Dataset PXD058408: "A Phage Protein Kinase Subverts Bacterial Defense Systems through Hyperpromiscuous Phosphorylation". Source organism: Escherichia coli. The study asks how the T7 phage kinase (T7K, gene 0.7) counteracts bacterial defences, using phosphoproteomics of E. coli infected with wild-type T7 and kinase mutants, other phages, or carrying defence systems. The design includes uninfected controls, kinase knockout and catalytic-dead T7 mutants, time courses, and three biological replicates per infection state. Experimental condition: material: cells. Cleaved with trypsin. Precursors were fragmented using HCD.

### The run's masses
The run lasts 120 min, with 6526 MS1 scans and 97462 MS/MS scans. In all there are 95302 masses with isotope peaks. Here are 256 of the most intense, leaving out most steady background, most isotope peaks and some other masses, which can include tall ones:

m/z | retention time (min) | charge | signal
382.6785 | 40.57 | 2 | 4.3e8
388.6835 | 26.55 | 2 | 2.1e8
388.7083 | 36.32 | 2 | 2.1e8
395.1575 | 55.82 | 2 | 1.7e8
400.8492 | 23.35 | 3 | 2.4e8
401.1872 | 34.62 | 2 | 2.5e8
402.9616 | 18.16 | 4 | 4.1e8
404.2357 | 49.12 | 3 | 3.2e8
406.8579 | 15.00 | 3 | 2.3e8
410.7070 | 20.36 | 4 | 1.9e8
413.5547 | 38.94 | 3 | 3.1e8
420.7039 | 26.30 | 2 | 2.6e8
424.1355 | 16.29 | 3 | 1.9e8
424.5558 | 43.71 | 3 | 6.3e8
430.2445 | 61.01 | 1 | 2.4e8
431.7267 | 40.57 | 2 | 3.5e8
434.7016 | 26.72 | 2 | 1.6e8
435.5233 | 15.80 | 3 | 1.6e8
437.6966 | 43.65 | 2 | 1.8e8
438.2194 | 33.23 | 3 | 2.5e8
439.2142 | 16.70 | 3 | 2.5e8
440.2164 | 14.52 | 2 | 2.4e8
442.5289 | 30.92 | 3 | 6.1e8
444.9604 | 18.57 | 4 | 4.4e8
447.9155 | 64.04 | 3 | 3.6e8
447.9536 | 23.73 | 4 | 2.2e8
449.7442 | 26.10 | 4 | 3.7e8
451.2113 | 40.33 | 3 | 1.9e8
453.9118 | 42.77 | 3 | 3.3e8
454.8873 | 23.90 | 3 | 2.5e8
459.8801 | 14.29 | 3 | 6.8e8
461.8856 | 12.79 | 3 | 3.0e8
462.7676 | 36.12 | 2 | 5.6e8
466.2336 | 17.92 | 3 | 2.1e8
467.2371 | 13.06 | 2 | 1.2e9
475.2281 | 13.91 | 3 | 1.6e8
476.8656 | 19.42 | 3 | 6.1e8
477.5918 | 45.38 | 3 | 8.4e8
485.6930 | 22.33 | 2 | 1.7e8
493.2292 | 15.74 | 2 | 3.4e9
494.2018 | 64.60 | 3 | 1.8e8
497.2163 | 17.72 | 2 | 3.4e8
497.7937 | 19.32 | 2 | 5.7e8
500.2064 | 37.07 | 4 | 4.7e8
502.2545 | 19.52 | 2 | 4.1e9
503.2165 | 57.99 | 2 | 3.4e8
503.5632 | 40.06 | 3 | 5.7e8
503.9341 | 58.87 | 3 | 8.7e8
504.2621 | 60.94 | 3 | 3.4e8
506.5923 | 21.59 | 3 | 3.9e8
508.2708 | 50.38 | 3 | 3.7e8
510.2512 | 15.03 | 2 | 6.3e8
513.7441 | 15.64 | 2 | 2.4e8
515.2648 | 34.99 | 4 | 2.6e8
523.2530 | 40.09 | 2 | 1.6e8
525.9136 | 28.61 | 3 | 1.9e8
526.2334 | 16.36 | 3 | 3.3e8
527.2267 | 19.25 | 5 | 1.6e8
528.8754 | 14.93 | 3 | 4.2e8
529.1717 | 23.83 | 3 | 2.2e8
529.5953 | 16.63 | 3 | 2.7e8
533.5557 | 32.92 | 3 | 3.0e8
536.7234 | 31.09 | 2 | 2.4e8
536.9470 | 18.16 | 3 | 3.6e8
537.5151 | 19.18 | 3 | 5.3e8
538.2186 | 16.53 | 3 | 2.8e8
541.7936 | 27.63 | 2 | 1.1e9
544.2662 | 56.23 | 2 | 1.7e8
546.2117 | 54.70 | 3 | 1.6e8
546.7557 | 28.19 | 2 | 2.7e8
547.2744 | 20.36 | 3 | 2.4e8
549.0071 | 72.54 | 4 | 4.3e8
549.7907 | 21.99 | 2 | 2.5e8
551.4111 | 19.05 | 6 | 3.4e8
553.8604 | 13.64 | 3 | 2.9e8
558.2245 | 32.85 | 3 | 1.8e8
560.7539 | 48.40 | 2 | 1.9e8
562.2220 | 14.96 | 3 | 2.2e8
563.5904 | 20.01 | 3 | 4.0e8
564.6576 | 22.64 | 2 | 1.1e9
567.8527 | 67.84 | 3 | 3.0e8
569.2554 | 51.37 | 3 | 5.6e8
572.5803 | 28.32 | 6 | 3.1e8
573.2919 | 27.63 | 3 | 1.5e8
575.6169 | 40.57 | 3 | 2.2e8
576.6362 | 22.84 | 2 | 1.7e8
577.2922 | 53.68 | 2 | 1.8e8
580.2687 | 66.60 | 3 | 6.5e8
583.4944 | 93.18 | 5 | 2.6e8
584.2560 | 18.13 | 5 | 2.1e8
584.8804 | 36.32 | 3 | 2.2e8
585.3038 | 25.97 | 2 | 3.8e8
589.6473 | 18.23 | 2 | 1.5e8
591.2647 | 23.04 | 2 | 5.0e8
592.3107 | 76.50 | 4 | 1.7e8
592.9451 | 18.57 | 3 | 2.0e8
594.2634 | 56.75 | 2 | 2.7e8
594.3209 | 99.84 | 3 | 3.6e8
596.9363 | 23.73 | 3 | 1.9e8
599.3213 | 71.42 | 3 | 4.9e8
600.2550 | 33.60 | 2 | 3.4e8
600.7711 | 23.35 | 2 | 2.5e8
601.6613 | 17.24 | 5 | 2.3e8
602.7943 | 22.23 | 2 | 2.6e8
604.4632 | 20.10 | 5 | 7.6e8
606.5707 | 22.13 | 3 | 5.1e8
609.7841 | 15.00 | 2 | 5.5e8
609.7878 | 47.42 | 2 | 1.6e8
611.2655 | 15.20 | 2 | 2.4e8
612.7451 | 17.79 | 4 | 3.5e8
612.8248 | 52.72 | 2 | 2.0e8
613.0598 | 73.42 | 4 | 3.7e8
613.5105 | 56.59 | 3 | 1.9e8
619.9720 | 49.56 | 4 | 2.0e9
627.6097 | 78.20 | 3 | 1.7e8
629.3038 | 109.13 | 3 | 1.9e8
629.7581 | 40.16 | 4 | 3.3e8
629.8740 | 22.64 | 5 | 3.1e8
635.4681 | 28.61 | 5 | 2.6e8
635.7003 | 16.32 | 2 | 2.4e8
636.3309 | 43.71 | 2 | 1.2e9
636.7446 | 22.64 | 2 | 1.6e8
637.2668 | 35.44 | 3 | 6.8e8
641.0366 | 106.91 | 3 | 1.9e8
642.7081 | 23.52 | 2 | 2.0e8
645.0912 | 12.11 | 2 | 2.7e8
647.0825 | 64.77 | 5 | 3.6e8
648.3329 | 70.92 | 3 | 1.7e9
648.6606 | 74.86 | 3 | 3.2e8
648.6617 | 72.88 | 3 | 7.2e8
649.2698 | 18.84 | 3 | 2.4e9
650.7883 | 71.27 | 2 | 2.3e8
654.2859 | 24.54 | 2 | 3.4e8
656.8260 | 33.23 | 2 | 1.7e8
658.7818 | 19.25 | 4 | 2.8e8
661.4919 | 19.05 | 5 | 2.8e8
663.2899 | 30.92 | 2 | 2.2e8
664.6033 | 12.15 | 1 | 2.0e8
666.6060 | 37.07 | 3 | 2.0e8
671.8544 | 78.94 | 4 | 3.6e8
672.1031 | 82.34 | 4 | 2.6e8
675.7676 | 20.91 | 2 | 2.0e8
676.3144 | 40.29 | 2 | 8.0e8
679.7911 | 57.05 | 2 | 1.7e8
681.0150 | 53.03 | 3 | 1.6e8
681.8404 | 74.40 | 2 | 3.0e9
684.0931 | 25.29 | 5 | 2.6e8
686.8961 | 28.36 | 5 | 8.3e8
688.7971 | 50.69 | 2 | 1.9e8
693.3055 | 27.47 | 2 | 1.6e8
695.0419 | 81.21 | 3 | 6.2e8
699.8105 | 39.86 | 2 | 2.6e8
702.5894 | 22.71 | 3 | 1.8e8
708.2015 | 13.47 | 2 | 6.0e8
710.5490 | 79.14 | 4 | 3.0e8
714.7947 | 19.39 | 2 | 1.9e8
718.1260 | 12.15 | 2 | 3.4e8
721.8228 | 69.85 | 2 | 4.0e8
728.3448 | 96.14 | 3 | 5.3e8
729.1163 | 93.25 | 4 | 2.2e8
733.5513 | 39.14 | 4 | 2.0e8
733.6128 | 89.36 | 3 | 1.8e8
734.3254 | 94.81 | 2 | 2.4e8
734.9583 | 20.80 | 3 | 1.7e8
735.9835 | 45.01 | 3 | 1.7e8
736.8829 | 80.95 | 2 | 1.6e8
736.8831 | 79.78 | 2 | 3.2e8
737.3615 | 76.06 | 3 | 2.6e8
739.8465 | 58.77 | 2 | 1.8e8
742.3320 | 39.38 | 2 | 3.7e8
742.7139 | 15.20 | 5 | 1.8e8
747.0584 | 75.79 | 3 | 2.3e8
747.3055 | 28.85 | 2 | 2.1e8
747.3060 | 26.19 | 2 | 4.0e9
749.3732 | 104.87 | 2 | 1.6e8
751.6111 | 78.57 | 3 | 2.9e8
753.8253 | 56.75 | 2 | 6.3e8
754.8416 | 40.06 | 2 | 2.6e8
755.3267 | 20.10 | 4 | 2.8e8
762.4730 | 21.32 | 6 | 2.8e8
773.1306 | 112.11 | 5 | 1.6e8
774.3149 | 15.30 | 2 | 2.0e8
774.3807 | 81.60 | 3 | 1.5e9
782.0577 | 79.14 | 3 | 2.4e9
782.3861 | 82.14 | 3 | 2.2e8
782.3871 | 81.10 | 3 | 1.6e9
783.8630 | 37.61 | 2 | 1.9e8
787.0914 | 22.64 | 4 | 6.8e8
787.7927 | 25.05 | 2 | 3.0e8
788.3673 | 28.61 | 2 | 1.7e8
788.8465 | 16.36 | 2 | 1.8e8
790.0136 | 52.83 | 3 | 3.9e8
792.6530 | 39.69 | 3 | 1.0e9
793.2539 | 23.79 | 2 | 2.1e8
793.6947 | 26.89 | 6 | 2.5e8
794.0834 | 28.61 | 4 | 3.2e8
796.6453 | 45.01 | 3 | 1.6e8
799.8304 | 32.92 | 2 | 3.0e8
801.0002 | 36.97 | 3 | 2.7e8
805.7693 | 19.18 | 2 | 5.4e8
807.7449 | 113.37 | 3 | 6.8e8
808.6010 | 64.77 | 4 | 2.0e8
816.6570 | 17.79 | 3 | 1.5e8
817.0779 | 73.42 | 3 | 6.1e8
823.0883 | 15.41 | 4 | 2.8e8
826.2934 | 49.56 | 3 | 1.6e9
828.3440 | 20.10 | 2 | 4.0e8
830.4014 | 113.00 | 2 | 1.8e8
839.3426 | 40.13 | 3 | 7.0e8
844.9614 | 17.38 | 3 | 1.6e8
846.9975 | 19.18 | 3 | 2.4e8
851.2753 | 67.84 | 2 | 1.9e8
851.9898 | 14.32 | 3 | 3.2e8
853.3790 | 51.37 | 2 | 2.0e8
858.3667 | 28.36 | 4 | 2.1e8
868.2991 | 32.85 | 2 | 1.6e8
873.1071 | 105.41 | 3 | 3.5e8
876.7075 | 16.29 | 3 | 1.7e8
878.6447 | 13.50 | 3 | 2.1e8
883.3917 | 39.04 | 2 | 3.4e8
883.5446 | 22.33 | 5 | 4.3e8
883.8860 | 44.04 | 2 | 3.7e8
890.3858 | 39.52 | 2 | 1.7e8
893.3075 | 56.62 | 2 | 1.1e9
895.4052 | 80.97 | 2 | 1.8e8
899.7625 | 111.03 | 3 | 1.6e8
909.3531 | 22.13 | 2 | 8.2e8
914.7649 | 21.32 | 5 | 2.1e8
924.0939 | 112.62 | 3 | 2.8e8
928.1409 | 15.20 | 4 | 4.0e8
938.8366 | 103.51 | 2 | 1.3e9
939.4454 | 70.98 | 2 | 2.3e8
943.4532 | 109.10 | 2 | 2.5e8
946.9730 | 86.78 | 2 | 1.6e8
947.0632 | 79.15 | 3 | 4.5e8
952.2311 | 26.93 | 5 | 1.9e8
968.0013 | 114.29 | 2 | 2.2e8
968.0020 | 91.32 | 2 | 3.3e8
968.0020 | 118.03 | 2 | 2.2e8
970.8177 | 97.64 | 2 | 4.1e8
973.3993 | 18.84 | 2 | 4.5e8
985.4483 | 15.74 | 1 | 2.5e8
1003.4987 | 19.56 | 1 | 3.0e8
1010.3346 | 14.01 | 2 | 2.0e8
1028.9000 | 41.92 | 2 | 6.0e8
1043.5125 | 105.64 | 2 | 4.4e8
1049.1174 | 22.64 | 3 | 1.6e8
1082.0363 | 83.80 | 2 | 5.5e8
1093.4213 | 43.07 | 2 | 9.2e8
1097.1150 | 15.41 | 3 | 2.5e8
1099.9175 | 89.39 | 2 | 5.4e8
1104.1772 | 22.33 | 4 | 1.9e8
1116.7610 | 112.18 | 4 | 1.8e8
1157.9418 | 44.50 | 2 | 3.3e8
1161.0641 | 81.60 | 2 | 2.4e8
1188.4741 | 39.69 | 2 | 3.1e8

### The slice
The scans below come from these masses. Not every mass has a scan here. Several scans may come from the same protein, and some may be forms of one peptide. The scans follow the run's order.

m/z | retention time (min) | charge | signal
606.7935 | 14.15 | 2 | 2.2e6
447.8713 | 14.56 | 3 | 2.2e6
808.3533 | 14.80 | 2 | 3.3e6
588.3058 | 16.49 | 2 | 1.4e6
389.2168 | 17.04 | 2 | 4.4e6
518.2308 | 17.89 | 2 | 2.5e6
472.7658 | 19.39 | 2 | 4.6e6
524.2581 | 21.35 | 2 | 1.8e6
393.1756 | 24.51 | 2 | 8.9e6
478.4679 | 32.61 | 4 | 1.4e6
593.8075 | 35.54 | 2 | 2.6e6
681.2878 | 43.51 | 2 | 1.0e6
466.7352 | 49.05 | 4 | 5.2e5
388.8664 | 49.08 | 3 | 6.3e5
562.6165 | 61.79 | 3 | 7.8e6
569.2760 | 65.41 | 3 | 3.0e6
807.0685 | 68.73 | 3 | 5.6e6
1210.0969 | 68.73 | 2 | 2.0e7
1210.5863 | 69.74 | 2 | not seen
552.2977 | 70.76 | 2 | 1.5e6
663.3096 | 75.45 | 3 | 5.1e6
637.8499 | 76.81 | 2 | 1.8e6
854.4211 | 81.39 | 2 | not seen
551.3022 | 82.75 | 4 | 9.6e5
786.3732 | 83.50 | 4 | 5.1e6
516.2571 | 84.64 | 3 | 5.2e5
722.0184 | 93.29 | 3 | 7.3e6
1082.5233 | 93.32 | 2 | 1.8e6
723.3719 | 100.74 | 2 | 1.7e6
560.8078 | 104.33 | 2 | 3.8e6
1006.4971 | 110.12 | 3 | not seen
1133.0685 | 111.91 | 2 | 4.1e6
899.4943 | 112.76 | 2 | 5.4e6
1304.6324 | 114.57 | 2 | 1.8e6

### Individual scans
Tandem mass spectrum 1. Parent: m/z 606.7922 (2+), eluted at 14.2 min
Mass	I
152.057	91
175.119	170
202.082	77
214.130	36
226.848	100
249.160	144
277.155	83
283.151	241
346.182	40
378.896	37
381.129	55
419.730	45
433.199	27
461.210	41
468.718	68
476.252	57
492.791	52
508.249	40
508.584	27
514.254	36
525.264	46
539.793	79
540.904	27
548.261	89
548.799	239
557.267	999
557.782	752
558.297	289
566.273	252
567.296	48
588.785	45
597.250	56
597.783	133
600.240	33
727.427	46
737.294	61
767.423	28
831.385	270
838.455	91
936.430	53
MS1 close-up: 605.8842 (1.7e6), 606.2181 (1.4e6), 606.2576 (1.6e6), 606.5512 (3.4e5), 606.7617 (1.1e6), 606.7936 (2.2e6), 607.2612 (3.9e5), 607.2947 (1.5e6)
Leading candidate: unknown

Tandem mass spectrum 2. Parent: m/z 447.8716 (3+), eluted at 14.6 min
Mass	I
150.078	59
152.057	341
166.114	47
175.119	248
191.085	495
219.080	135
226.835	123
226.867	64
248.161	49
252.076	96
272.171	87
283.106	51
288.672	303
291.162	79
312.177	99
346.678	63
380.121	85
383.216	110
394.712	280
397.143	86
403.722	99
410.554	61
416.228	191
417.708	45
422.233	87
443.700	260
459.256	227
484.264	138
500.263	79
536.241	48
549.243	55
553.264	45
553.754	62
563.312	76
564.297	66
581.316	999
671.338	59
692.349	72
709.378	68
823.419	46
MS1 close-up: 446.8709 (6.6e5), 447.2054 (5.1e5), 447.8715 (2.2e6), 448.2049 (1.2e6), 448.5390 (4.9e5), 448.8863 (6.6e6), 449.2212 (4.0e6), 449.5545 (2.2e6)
Leading candidate: SMEGNNQPTAHR, almost certain
Ions assigned:
175.119	y1
191.085	a2
219.080	b2
291.162	y5^2+
312.177	y2
346.678	y6-17^2+
383.216	y3
484.264	y4
553.264	y10-18^2+
553.754	y10-17^2+
581.316	y5
692.349	y6-17
709.378	y6
823.419	y7

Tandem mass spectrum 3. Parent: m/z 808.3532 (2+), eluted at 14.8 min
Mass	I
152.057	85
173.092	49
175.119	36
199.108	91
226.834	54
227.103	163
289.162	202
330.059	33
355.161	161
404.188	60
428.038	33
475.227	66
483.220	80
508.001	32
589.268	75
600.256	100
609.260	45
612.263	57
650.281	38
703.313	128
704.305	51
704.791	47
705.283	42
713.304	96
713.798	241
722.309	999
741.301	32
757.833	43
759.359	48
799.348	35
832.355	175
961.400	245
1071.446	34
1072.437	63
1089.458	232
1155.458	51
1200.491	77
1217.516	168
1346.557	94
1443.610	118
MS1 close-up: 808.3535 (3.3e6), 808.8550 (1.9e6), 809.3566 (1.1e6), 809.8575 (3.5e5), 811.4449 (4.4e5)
Leading candidate: TAPEQQEENNADNR, almost certain
Ions assigned:
173.092	b2
175.119	y1
199.108	internal PE-28
227.103	internal PE
289.162	y2
355.161	internal PEQ
404.188	y3
475.227	y4
483.220	internal PEQQ
589.268	y5
600.256	y10-18^2+
609.260	y10^2+
612.263	internal PEQQE
703.313	y6
713.304	y12-18^2+
713.798	y12-17^2+
722.309	y12^2+
741.301	internal PEQQEE
757.833	y13^2+
799.348	precursor-18^2+
832.355	y7
961.400	y8
1071.446	y9-18
1072.437	y9-17
1089.458	y9
1200.491	y10-17
1217.516	y10
1346.557	y11
1443.610	y12

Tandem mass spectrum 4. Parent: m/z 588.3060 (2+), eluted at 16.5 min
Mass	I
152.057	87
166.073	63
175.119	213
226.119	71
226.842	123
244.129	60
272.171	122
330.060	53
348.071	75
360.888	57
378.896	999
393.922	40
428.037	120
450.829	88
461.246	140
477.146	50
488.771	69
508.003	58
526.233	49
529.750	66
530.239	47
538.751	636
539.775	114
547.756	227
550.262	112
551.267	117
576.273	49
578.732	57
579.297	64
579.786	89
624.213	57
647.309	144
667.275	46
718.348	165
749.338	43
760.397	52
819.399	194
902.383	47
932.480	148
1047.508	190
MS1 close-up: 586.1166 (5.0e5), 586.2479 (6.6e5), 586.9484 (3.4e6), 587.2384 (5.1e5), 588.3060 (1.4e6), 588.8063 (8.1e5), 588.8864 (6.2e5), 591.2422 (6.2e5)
Leading candidate: KDLTAADGQTR, almost certain
Ions assigned:
175.119	y1
226.119	b2-18
244.129	b2
461.246	y4
576.273	y5
579.297	precursor-18^2+
579.786	precursor-17^2+
647.309	y6
718.348	y7
819.399	y8
932.480	y9
1047.508	y10

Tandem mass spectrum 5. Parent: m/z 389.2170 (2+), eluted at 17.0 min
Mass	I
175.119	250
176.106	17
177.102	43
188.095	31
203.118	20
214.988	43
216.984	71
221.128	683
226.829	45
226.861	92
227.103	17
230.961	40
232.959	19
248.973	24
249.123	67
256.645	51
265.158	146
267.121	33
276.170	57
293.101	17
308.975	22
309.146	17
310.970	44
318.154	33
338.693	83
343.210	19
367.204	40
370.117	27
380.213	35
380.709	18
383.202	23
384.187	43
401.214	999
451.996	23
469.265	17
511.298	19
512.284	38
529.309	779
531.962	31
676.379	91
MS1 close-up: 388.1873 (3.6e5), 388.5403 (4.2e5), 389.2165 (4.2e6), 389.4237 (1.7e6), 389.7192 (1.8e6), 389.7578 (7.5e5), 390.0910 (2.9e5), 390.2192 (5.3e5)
Leading candidate: FTSVPAR, less likely
Ions assigned:
175.119	y1
221.128	a2
249.123	b2
256.645	y5-17^2+
265.158	y5^2+
343.210	y3
380.213	precursor-18^2+
511.298	y5-18
512.284	y5-17
529.309	y5

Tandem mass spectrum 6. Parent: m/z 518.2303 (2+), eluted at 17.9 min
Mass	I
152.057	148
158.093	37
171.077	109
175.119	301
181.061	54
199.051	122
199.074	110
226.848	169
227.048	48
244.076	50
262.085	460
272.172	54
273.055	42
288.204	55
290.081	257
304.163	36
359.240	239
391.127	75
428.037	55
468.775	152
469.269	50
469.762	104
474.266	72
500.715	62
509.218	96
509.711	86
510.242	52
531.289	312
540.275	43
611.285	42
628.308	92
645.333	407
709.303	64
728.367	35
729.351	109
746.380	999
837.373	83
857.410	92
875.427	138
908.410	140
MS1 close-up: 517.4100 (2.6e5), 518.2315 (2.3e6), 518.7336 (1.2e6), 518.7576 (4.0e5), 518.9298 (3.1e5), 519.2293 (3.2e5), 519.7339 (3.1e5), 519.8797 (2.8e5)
Leading candidate: C(cam)ETNGDAIR, almost certain
Ions assigned:
158.093	y1-17
175.119	y1
262.085	a2
288.204	y2
290.081	b2
359.240	y3
391.127	b3
474.266	y4
509.711	precursor-17^2+
531.289	y5
628.308	y6-17
645.333	y6
728.367	y7-18
729.351	y7-17
746.380	y7
857.410	y8-18
875.427	y8

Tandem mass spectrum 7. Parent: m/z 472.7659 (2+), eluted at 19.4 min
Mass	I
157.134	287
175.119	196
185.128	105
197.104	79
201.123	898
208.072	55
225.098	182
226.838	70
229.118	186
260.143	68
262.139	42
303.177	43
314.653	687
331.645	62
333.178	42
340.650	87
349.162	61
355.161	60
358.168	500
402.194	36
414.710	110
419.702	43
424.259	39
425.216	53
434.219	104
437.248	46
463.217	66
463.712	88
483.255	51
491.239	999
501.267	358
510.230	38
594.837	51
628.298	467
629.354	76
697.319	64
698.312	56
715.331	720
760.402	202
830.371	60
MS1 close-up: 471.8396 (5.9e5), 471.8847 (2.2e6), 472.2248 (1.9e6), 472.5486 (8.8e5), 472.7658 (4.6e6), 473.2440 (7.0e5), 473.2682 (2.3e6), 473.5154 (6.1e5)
Leading candidate: ALMKPAADK, highly likely
Ions assigned:
157.134	a2
185.128	b2
262.139	y2
333.178	y3
437.248	y8^2+
483.255	y5-18
501.267	y5
760.402	y7

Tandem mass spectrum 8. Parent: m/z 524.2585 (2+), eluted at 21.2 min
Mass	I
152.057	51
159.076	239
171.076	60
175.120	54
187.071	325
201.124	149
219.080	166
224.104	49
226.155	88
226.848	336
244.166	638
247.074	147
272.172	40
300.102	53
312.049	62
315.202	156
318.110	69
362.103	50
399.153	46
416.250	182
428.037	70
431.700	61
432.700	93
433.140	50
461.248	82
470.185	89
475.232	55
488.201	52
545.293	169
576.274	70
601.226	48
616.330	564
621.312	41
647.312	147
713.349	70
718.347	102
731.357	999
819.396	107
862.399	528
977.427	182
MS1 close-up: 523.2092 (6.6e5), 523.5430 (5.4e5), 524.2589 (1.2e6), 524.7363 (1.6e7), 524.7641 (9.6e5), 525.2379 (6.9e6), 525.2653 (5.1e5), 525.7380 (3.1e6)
Relative to scan 4, the neutral mass is about 128.10 Da lighter. The peaks in common include that scan's y1, y4, y5, y6, y7 and y8.
Leading candidate: DLTAADGQTR, highly likely
Ions assigned:
175.120	y1
201.124	a2
461.248	y4
576.274	y5
647.312	y6
718.347	y7
819.396	y8
Probable co-eluting peptide: ADMDAETAPK (2+), giving b2 187.071, y2 244.166, y3 315.202, b3 318.110, y4 416.250, b4 433.140, y5 545.293, y6 616.330, y7 731.357, y8 862.399, y9 977.427

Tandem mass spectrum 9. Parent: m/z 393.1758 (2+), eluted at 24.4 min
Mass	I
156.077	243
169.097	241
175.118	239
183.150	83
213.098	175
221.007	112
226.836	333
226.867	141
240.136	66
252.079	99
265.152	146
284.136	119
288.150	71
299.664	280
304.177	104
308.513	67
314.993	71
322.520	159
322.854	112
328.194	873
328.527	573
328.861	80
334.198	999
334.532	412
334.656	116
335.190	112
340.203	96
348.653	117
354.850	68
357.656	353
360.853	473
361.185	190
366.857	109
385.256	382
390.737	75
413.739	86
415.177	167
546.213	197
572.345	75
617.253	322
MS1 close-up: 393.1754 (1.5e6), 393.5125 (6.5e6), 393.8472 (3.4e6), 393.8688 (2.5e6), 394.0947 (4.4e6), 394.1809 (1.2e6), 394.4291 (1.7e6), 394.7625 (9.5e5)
Leading candidate: APAMMAGH, almost certain
Ions assigned:
156.077	y1
169.097	b2
213.098	y2
240.136	b3
284.136	y3
357.656	y7^2+
415.177	y4
546.213	y5
617.253	y6

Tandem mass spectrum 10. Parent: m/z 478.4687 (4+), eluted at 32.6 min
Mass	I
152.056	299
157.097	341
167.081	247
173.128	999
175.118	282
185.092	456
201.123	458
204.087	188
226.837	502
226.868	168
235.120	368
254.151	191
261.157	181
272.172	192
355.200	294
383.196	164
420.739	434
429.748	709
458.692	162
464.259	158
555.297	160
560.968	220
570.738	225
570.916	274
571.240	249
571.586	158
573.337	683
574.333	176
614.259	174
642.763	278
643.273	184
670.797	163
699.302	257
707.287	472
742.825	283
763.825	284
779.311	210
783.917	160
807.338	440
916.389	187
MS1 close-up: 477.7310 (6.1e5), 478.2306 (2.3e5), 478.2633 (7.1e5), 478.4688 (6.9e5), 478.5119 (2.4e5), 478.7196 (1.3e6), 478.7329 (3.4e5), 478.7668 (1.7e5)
Leading candidate: LSPSLGESSHHVC(gsh)PR, highly likely
Ions assigned:
173.128	a2
175.118	y1
201.123	b2
272.172	y2
355.200	internal PSLG
458.692	y5^2+
570.738	y7^2+
570.916	y13^3+
571.240	y7^2+ isotope
614.259	y8^2+
707.287	y10^2+
763.825	y11^2+
779.311	y4
807.338	y12^2+
916.389	y5

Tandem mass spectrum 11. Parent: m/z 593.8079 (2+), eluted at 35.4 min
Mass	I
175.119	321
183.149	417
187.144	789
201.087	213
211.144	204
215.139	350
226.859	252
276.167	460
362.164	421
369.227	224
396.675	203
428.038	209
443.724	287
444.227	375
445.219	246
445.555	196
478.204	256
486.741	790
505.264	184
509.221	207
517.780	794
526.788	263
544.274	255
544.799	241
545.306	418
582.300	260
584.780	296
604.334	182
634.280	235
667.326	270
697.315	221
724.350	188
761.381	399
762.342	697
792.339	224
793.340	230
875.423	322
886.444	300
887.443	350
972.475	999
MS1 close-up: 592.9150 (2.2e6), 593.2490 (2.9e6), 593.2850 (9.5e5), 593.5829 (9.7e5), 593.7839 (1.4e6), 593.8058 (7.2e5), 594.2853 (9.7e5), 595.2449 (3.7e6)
Leading candidate: TIPLQDQDTR, almost certain
Ions assigned:
175.119	y1
187.144	a2
215.139	b2
276.167	y2
486.741	y8^2+
634.280	y5
697.315	internal PLQDQD
762.342	y6
875.423	y7
972.475	y8

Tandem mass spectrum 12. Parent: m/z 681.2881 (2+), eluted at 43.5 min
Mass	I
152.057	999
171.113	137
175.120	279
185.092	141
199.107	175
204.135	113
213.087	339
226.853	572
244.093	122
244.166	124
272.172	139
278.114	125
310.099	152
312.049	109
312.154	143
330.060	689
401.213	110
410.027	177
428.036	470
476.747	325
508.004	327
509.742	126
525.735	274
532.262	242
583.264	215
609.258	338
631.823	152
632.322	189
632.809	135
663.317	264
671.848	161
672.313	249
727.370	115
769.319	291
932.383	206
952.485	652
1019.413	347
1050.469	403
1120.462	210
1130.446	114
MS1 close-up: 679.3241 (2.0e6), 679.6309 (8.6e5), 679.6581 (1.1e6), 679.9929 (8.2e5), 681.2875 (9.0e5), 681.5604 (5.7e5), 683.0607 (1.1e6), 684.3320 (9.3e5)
Leading candidate: GSPTSYGEFC(cam)EK, almost certain
Ions assigned:
609.258	y10^2+
769.319	y6
932.383	y7
1019.413	y8
1120.462	y9

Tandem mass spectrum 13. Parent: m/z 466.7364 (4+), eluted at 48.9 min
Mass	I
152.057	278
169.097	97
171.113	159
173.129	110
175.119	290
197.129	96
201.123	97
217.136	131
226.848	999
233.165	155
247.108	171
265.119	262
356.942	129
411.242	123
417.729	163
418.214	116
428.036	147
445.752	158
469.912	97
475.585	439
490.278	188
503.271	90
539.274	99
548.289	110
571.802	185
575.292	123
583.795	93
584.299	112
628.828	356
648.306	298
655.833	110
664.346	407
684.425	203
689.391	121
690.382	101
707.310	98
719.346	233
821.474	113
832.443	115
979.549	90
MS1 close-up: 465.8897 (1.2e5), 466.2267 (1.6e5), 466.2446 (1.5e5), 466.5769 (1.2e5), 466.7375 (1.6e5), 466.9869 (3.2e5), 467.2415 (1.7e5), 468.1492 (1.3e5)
Leading candidate: EYFPANYSAHGRPNIK, highly likely
Ions assigned:
265.119	a2
356.942	y13^4+
411.242	y7^2+
475.585	y13^3+
490.278	y9^2+
571.802	y10^2+
628.828	y11^2+
655.833	y12-17^2+
664.346	y12^2+
684.425	y6
821.474	y7
979.549	y9

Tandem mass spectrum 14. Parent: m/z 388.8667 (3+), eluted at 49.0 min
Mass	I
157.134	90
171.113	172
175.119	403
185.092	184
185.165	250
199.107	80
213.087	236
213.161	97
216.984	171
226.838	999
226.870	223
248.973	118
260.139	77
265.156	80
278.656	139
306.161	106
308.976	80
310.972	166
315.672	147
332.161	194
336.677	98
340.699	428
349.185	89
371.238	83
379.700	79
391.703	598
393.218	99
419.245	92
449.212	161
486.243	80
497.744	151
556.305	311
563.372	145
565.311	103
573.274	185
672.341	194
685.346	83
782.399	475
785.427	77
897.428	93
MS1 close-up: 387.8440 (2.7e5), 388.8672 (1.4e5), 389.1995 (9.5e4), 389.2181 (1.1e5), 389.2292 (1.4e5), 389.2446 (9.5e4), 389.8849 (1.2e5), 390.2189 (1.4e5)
Leading candidate: VAPDPEHLMR, almost certain
Ions assigned:
171.113	b2
175.119	y1
278.656	y4^2+
306.161	y2
391.703	y6^2+
419.245	y3
449.212	y7^2+
497.744	y8^2+
556.305	y4
685.346	y5
782.399	y6
897.428	y7

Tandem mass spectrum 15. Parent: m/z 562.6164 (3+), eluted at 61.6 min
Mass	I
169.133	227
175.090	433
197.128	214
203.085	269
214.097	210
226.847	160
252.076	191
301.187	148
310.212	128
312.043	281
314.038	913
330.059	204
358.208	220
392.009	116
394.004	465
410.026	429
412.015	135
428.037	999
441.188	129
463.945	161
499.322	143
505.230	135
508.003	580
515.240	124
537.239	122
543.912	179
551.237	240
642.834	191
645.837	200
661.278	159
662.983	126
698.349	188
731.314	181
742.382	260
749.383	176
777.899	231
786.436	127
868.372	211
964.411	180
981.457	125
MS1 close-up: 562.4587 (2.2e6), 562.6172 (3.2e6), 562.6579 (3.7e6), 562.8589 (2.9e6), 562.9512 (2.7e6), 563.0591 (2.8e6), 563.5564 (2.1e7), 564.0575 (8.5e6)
Leading candidate: MAAQGVEHLYEVGPGK, highly likely
Ions assigned:
175.090	a2
203.085	b2
301.187	y3
358.208	y4
441.188	b5-18
642.834	y12^2+
698.349	y13-17^2+
742.382	y14^2+
749.383	y7
777.899	y15^2+

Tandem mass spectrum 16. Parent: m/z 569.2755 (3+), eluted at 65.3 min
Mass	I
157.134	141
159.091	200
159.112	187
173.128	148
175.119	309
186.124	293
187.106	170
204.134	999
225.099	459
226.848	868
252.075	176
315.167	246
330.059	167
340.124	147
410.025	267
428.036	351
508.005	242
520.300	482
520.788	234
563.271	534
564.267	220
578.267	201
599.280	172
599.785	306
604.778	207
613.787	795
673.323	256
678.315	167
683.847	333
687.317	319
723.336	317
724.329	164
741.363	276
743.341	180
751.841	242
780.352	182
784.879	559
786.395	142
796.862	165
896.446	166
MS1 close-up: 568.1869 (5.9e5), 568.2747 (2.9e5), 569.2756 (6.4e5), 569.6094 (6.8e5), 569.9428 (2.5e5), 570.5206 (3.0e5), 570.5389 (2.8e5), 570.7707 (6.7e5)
Leading candidate: HSDWQRPTFAFEGK, almost certain
Ions assigned:
159.091	imm. W
186.124	y2-18
187.106	y2-17
204.134	y2
225.099	b2
315.167	y3-18
340.124	b3
563.271	precursor-18^3+
578.267	b9^2+
604.778	b10-18^2+
613.787	b10^2+
678.315	b11-18^2+
683.847	y11^2+
687.317	b11^2+
741.363	y12^2+
743.341	b12-17^2+
751.841	b12^2+
780.352	b13^2+
784.879	y13^2+
896.446	y8

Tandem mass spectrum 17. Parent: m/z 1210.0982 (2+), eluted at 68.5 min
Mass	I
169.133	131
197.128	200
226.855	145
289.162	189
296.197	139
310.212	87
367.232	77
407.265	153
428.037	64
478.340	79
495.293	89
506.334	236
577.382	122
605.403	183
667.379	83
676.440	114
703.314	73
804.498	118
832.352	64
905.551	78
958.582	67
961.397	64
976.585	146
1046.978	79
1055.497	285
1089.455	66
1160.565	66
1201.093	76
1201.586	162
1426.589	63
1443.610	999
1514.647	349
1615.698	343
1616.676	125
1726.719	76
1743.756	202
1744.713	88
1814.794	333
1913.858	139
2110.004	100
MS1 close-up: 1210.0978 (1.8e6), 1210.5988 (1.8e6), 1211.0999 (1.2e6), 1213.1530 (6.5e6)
Compared with scan 3, this peptide measures about 803.49 Da heavier. Shared peaks include scan 3's y2, y6, y7, y8, y9 and y12. Shifted by that mass: scan 3's b2 to 976.585 (b10 here).
Leading candidate: VPLPVVAQTAPEQQEENNADNR, almost certain
Ions assigned:
169.133	a2
197.128	b2
289.162	y2
296.197	internal PVV
310.212	b3
367.232	internal PVVA
407.265	b4
478.340	a5
495.293	internal PVVAQ
506.334	b5
605.403	b6
676.440	b7
703.314	y6
804.498	b8
832.352	y7
905.551	b9
958.582	b10-18
961.397	y8
976.585	b10
1046.978	y19-17^2+
1055.497	y19^2+
1089.455	y9
1160.565	y21^2+
1201.093	precursor-18^2+
1201.586	precursor-17^2+
1426.589	y12-17
1443.610	y12
1514.647	y13
1615.698	y14
1726.719	y15-17
1743.756	y15
1814.794	y16
1913.858	y17

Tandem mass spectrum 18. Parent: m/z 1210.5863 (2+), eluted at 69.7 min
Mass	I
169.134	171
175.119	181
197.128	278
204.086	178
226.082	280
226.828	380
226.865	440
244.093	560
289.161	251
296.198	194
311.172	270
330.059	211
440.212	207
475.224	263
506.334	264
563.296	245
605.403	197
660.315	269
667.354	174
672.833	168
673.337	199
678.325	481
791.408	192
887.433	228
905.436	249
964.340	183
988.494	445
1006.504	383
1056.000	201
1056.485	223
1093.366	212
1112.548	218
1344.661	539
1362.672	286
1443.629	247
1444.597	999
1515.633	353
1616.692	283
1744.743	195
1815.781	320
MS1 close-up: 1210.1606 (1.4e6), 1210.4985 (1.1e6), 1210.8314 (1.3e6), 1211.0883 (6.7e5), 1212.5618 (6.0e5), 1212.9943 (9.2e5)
Relative to scan 17, the neutral mass is about 0.98 Da heavier. Shared peaks include that scan's b2, b5, b6 and y2. Shifted by that mass: scan 17's y12 to 1444.597, y13 to 1515.633, y14 to 1616.692, y15 to 1744.743, y16 to 1815.781.
Leading candidate: VPLPVVAQTAPEQQEENN(deam)ADNR, more likely than not or VPLPVVAQTAPEQQEEN(deam)NADNR, less likely or VPLPVVAQTAPEQQ(deam)EENNADNR, less likely or VPLPVVAQTAPEQ(deam)QEENNADNR, less likely
These differ only in where the modification sits.
Ions assigned under the best match:
169.134	a2
175.119	y1
197.128	b2
289.161	y2
296.198	internal PVV
475.224	y4
506.334	b5
605.403	b6
1056.000	y19^2+
1444.597	y12
1515.633	y13
1616.692	y14
1744.743	y15
1815.781	y16

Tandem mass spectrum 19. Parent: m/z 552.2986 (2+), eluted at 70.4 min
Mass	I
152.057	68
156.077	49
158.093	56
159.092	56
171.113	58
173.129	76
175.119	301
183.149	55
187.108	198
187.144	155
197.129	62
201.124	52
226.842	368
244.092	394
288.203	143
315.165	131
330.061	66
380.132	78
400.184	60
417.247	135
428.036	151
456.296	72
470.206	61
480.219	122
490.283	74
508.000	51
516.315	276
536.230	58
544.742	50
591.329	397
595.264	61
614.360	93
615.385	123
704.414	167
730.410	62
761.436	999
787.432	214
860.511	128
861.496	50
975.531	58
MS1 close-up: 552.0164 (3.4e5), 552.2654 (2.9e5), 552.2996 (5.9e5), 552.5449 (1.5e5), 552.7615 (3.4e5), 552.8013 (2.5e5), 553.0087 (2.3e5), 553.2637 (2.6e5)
Leading candidate: GADVGITMIAR, almost certain
Ions assigned:
158.093	y1-17
171.113	internal GI
175.119	y1
244.092	b3
400.184	b5
490.283	y4
591.329	y5
704.414	y6
761.436	y7
860.511	y8
975.531	y9

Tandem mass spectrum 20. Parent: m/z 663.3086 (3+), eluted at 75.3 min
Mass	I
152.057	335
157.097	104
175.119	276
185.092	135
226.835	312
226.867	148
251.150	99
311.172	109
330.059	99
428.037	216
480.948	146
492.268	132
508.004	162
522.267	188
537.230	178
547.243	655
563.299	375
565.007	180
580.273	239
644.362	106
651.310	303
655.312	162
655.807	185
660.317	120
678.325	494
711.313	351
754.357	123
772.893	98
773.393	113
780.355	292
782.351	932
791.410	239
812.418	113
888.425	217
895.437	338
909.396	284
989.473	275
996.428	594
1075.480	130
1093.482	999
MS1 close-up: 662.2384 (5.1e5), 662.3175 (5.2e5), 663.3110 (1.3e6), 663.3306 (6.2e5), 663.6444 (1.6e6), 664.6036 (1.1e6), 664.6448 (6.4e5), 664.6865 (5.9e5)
Leading candidate: LHEEAMALPSEEEFAER, almost certain
Ions assigned:
157.097	internal PS-28
175.119	y1
185.092	internal PS
251.150	b2
522.267	y4
547.243	y9^2+
580.273	b5
651.310	y5
711.313	b6
754.357	a7
780.355	y6
782.351	b7
895.437	b8
909.396	y7
996.428	y8
1075.480	y9-18
1093.482	y9

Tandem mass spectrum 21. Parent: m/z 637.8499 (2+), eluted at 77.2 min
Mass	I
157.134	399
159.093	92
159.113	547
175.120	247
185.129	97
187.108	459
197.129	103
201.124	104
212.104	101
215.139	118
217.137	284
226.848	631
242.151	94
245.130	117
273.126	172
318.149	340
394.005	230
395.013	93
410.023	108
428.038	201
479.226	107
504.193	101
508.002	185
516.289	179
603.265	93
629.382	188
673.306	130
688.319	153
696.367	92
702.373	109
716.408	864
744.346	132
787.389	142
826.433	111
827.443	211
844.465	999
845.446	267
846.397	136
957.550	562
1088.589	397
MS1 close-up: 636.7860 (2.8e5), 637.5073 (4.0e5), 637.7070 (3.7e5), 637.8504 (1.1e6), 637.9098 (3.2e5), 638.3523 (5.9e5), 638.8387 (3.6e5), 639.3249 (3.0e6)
Leading candidate: SVMLQSLNNIR, almost certain
Ions assigned:
159.113	a2
175.120	y1
187.108	b2
201.124	internal SL
217.137	internal ML-28
242.151	internal LQ
245.130	internal ML
318.149	b3
516.289	y4
716.408	y6
827.443	y7-17
844.465	y7
957.550	y8
1088.589	y9

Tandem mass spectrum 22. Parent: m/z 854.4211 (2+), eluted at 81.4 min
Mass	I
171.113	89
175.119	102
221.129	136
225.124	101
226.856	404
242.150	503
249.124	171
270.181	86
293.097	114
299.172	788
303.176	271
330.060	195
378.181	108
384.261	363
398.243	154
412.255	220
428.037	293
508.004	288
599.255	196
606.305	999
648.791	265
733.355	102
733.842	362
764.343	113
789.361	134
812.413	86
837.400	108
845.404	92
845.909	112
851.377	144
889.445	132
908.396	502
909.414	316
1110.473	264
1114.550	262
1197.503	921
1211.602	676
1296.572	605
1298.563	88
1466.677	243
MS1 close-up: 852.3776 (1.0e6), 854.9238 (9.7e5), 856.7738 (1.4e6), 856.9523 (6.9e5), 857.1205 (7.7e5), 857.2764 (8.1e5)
Leading candidate: FTFTPPQGVTVDDQR, almost certain
Ions assigned:
175.119	y1
221.129	a2
249.124	b2
303.176	y2
378.181	b3-18
606.305	y11^2+
733.355	y6
845.909	precursor-17^2+
889.445	y8
1114.550	y10
1211.602	y11

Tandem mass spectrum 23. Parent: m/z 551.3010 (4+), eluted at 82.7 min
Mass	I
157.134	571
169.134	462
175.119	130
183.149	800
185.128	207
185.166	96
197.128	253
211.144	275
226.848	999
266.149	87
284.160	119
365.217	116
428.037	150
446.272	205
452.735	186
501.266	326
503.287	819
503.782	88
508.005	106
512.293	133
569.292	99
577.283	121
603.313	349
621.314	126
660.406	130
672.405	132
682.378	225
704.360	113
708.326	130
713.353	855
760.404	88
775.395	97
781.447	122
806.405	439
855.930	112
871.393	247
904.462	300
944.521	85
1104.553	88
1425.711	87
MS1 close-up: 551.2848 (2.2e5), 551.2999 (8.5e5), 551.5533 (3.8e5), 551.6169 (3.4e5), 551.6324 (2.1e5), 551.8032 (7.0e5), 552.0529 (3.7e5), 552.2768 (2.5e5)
Relative to scan 7, the neutral mass is about 1257.66 Da heavier. The peaks in common include scan 7's b2, y5 and y7.
Leading candidate: ALPLPVSVPSHC(cam)ALMKPAADK, almost certain
Ions assigned:
157.134	a2
185.128	b2
266.149	internal PVS-18
284.160	internal PVS
501.266	y5
603.313	y17^3+
621.314	y11^2+
660.406	b7-18
713.353	y13^2+
760.404	y7
806.405	y15^2+
855.930	y16^2+
904.462	y17^2+
944.521	y9
1104.553	y10
1425.711	y13

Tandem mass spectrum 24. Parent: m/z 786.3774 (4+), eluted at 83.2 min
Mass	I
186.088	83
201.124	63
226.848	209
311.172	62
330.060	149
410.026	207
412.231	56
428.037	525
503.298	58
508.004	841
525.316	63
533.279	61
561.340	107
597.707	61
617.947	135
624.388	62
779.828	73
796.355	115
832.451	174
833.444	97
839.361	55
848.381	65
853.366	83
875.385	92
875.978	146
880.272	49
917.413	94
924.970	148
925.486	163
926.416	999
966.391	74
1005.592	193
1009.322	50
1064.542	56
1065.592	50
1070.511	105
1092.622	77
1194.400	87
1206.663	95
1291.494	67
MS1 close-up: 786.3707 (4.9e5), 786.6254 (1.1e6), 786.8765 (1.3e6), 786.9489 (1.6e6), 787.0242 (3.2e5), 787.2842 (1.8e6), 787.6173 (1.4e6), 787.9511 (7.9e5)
Leading candidate: AC(gsh)EEAAEGQVVSPVNFNSPGQVVIAGHK, less likely
Ions assigned:
311.172	internal PVN
412.231	y4
503.298	y10^2+
525.316	y5
624.388	y6
832.451	y16^2+
875.978	y17^2+
880.272	b6
925.486	y18^2+
1005.592	y10
1009.322	b7
1092.622	y11
1194.400	b9
1206.663	y12

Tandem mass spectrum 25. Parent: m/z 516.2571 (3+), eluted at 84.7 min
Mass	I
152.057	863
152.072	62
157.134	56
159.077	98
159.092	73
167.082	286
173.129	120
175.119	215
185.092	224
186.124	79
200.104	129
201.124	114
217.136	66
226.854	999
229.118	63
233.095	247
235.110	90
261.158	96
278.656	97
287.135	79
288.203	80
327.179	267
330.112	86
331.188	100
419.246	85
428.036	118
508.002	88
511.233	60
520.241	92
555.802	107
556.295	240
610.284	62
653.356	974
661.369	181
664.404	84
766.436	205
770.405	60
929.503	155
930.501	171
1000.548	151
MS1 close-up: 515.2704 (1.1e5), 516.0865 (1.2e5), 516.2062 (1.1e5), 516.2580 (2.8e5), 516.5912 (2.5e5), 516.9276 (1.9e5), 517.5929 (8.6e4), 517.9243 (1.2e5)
Leading candidate: EMSAQAYLPHMLR, almost certain
Ions assigned:
175.119	y1
233.095	a2
278.656	y4^2+
287.135	internal SAQ
288.203	y2
327.179	y5^2+
330.112	b3-18
419.246	y3
556.295	y4
653.356	y5
766.436	y6
929.503	y7
930.501	y7 isotope
1000.548	y8

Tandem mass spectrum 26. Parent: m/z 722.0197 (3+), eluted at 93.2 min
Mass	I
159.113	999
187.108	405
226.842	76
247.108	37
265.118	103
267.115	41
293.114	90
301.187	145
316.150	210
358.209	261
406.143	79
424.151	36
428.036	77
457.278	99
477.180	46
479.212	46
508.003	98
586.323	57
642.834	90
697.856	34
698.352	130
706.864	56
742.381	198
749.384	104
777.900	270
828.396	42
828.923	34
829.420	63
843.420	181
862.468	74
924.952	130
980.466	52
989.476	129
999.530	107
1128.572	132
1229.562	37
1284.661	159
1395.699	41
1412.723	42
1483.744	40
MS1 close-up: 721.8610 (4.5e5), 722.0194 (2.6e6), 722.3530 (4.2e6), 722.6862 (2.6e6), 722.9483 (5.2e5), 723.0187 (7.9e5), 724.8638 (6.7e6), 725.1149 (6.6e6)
Compared with scan 15, this peptide measures about 478.21 Da heavier. Shared peaks include that scan's y3, y4, y7, y12^2+, y14^2+ and y15^2+.
Leading candidate: SVEYMAAQGVEHLYEVGPGK, almost certain
Ions assigned:
159.113	a2
187.108	b2
265.118	internal EY-28
293.114	internal EY
301.187	y3
316.150	b3
358.209	y4
406.143	internal EYM-18
424.151	internal EYM
457.278	y5
479.212	b4
586.323	y6
642.834	y12^2+
697.856	y13-18^2+
698.352	y13-17^2+
706.864	y13^2+
742.381	y14^2+
749.384	y7
777.900	y15^2+
843.420	y16^2+
862.468	y8
924.952	y17^2+
980.466	y18-18^2+
989.476	y18^2+
999.530	y9
1128.572	y10
1284.661	y12
1395.699	y13-17
1412.723	y13
1483.744	y14

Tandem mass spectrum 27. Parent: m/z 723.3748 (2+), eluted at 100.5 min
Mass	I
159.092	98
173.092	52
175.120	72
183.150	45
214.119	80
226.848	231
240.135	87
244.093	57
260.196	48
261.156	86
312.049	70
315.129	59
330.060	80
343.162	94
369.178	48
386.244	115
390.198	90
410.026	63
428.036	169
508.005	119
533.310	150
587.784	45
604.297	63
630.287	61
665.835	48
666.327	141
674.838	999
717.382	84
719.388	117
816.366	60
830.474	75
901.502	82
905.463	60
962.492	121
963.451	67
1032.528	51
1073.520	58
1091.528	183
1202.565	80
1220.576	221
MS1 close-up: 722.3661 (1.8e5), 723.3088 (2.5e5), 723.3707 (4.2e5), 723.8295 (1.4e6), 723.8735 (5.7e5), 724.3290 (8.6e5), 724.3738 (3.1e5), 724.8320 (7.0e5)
Leading candidate: VNEAMAILDKIDN, highly likely
Ions assigned:
214.119	b2
343.162	b3
604.297	y5
717.382	y6
830.474	y7
901.502	y8

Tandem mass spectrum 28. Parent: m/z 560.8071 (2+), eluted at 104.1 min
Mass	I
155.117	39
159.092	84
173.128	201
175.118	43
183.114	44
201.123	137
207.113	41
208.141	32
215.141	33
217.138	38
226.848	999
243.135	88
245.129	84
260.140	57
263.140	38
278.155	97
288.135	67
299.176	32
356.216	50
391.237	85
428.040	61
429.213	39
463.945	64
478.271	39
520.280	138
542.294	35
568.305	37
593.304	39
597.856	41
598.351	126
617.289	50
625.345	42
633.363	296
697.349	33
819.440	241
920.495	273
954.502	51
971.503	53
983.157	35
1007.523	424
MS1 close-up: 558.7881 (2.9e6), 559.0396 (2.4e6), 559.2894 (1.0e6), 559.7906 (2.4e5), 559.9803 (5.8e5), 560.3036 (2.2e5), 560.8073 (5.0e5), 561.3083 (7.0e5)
Leading candidate: ISTWLELMK, almost certain
Ions assigned:
159.092	imm. W
173.128	a2
183.114	b2-18
201.123	b2
215.141	internal LE-28
243.135	internal LE
260.140	internal TW-28
278.155	y2
288.135	internal TW
356.216	internal LEL
391.237	y3
429.213	internal WLE
520.280	y4
542.294	internal WLEL
633.363	y5
819.440	y6
920.495	y7
1007.523	y8

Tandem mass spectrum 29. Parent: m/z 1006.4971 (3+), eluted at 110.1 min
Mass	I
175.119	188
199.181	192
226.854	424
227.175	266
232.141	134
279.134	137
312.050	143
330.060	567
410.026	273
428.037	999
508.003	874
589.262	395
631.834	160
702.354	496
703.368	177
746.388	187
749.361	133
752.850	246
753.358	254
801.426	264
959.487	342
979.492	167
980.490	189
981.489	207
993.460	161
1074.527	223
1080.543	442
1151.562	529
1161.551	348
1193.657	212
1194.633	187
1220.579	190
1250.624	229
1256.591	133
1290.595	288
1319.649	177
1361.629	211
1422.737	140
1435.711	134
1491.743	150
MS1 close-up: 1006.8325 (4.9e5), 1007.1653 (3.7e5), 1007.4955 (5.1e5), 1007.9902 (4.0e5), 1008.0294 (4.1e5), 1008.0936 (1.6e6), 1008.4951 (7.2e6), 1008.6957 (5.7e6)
Leading candidate: TAIMENAHLVLSAASFAESDGTVINNEGR, almost certain
Ions assigned:
175.119	y1
232.141	y2
589.262	y5
631.834	b12-18^2+
702.354	y6
703.368	b14-17^2+
746.388	b15-18^2+
801.426	y7
959.487	y9
981.489	b9
1074.527	y10
1080.543	b10
1161.551	y11
1193.657	b11
1290.595	y12
1361.629	y13
1422.737	b14
1491.743	b15-18

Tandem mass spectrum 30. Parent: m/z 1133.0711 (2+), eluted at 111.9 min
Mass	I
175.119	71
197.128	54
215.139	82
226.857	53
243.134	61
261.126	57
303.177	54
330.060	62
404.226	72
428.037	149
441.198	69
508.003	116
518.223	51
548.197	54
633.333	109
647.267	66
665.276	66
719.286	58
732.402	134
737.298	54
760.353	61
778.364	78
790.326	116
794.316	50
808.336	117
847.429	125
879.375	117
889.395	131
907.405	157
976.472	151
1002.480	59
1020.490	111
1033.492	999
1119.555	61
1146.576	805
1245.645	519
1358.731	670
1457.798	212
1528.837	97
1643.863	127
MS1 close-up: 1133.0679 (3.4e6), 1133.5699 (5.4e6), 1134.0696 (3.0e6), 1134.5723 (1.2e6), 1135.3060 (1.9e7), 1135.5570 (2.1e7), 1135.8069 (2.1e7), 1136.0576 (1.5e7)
Leading candidate: EIESYDAVLVLGEDVTQTGAR, almost certain
Ions assigned:
175.119	y1
215.139	a2
243.134	b2
303.177	y3
404.226	y4
441.198	b4-18
633.333	y6
719.286	b6-18
732.402	y7
737.298	b6
790.326	b7-18
808.336	b7
847.429	y8
889.395	b8-18
907.405	b8
976.472	y9
1002.480	b9-18
1020.490	b9
1033.492	y10
1119.555	b10
1146.576	y11
1245.645	y12
1358.731	y13
1457.798	y14
1528.837	y15
1643.863	y16

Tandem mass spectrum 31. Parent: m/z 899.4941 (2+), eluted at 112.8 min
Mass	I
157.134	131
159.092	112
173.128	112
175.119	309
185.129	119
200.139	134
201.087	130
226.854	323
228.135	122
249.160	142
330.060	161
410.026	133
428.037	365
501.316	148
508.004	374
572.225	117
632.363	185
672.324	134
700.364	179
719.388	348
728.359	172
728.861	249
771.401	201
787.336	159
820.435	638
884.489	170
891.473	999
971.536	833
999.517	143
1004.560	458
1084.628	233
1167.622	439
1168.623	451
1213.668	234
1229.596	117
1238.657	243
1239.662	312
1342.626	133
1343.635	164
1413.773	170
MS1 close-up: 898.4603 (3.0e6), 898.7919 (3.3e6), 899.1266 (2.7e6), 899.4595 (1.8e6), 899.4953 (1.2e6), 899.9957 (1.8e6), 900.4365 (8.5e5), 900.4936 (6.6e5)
Leading candidate: EALASLELPEGMGLIVR, highly likely
Ions assigned:
175.119	y1
201.087	b2
971.536	y9
1084.628	y10
1213.668	y11
1413.773	y13

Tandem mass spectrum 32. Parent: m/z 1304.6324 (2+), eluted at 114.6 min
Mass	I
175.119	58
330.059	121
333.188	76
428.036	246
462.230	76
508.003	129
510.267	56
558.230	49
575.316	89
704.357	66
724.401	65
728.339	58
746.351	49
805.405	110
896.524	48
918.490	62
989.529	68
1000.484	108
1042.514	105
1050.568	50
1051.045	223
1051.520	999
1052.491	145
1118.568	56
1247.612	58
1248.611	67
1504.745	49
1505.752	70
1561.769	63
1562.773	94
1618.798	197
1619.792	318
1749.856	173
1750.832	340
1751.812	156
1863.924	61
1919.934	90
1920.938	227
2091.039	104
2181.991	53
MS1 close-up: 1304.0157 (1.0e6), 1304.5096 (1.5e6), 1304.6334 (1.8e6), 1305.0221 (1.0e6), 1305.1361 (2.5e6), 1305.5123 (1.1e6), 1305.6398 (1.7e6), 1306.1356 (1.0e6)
Leading candidate: SVNSMGLGIMGGGSLEEALTELETGR, almost certain
Ions assigned:
175.119	y1
333.188	y3
462.230	y4
558.230	b6-18
575.316	y5
704.357	y6
728.339	b8-18
746.351	b8
805.405	y7
918.490	y8
989.529	y9
1118.568	y10
1247.612	y11
1248.611	y11 isotope
1504.745	y14
1505.752	y14 isotope
1561.769	y15
1562.773	y15 isotope
1618.798	y16
1619.792	y16 isotope
1919.934	y19

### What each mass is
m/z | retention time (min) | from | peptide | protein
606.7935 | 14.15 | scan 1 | no label | -
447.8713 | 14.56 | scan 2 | SMEGNNQPTAHR | nuoG
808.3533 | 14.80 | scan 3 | TAPEQQEENNADNR | rne
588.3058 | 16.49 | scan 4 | KDLTAADGQTR | cnoX
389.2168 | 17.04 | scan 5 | FTSVPAR (only a guess) | nuoG, if the peptide is right
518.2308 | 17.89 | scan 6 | C(cam)ETNGDAIR | fabD
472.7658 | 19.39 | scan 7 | ALMKPAADK | fabD
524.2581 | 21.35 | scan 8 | DLTAADGQTR | cnoX
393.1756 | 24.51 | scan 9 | APAMMAGH | fabD
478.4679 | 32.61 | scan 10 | LSPSLGESSHHVC(gsh)PR | rne
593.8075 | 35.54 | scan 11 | TIPLQDQDTR | cnoX
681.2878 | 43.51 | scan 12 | GSPTSYGEFC(cam)EK | -
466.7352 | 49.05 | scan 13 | EYFPANYSAHGRPNIK | rne
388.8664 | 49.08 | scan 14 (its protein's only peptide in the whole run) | VAPDPEHLMR | ychJ (rests on one peptide)
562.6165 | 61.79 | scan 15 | MAAQGVEHLYEVGPGK | fabD
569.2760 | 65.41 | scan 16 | HSDWQRPTFAFEGK | rne
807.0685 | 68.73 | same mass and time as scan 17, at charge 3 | VPLPVVAQTAPEQQEENNADNR | rne
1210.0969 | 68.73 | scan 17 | VPLPVVAQTAPEQQEENNADNR | rne
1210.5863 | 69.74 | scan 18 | VPLPVVAQTAPEQQEENN(deam)ADNR (site uncertain) | rne
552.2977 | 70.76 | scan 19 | GADVGITMIAR | nuoG
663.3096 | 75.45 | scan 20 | LHEEAMALPSEEEFAER | rne
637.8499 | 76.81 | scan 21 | SVMLQSLNNIR | stpA
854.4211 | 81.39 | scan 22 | FTFTPPQGVTVDDQR | lolA
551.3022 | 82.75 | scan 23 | ALPLPVSVPSHC(cam)ALMKPAADK | fabD
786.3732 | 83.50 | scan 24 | AC(gsh)EEAAEGQVVSPVNFNSPGQVVIAGHK (only a guess) | fabD, if the peptide is right
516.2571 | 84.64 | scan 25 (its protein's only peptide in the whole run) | EMSAQAYLPHMLR | aroB (rests on one peptide)
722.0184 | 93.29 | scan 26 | SVEYMAAQGVEHLYEVGPGK | fabD
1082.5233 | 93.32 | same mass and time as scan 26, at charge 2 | SVEYMAAQGVEHLYEVGPGK | fabD
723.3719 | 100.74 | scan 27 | VNEAMAILDKIDN | -
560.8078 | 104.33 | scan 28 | ISTWLELMK | stpA
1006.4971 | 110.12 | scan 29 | TAIMENAHLVLSAASFAESDGTVINNEGR | nuoG
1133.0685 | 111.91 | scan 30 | EIESYDAVLVLGEDVTQTGAR | nuoG
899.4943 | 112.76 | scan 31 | EALASLELPEGMGLIVR | rne
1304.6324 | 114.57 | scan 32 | SVNSMGLGIMGGGSLEEALTELETGR | nuoG

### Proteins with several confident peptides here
- Scans 2, 19, 29, 30 and 32: 5 peptides of NADH-quinone oxidoreductase subunit G (nuoG, Q8XCX2). These scans cover residues 368-388, 524-560, 598-626 and 737-748 of its 908 residues. Scan 5 may belong here too.
- Scans 3, 10, 13, 16, 17, 18, 20 and 31: 7 peptides of Ribonuclease E (rne, P21513). These scans cover residues 76-91, 153-169, 392-406, 505-521, 768-789 and 1025-1038 of its 1061 residues.
- Scans 4, 8 and 11: 3 peptides of Chaperedoxin (cnoX, P77395). These scans cover residues 173-182 and 245-255 of its 284 residues.
- Scans 6, 7, 9, 15, 23 and 26: 6 peptides of Malonyl CoA-acyl carrier protein transacylase (fabD, Q8X8I7). These scans cover residues 84-91, 191-211, 236-244 and 260-279 of its 309 residues. Scan 24 may belong here too.
- Scans 21 and 28: 2 peptides of DNA-binding protein StpA (stpA, P0ACG2). These scans cover residues 2-12 and 58-66 of its 134 residues.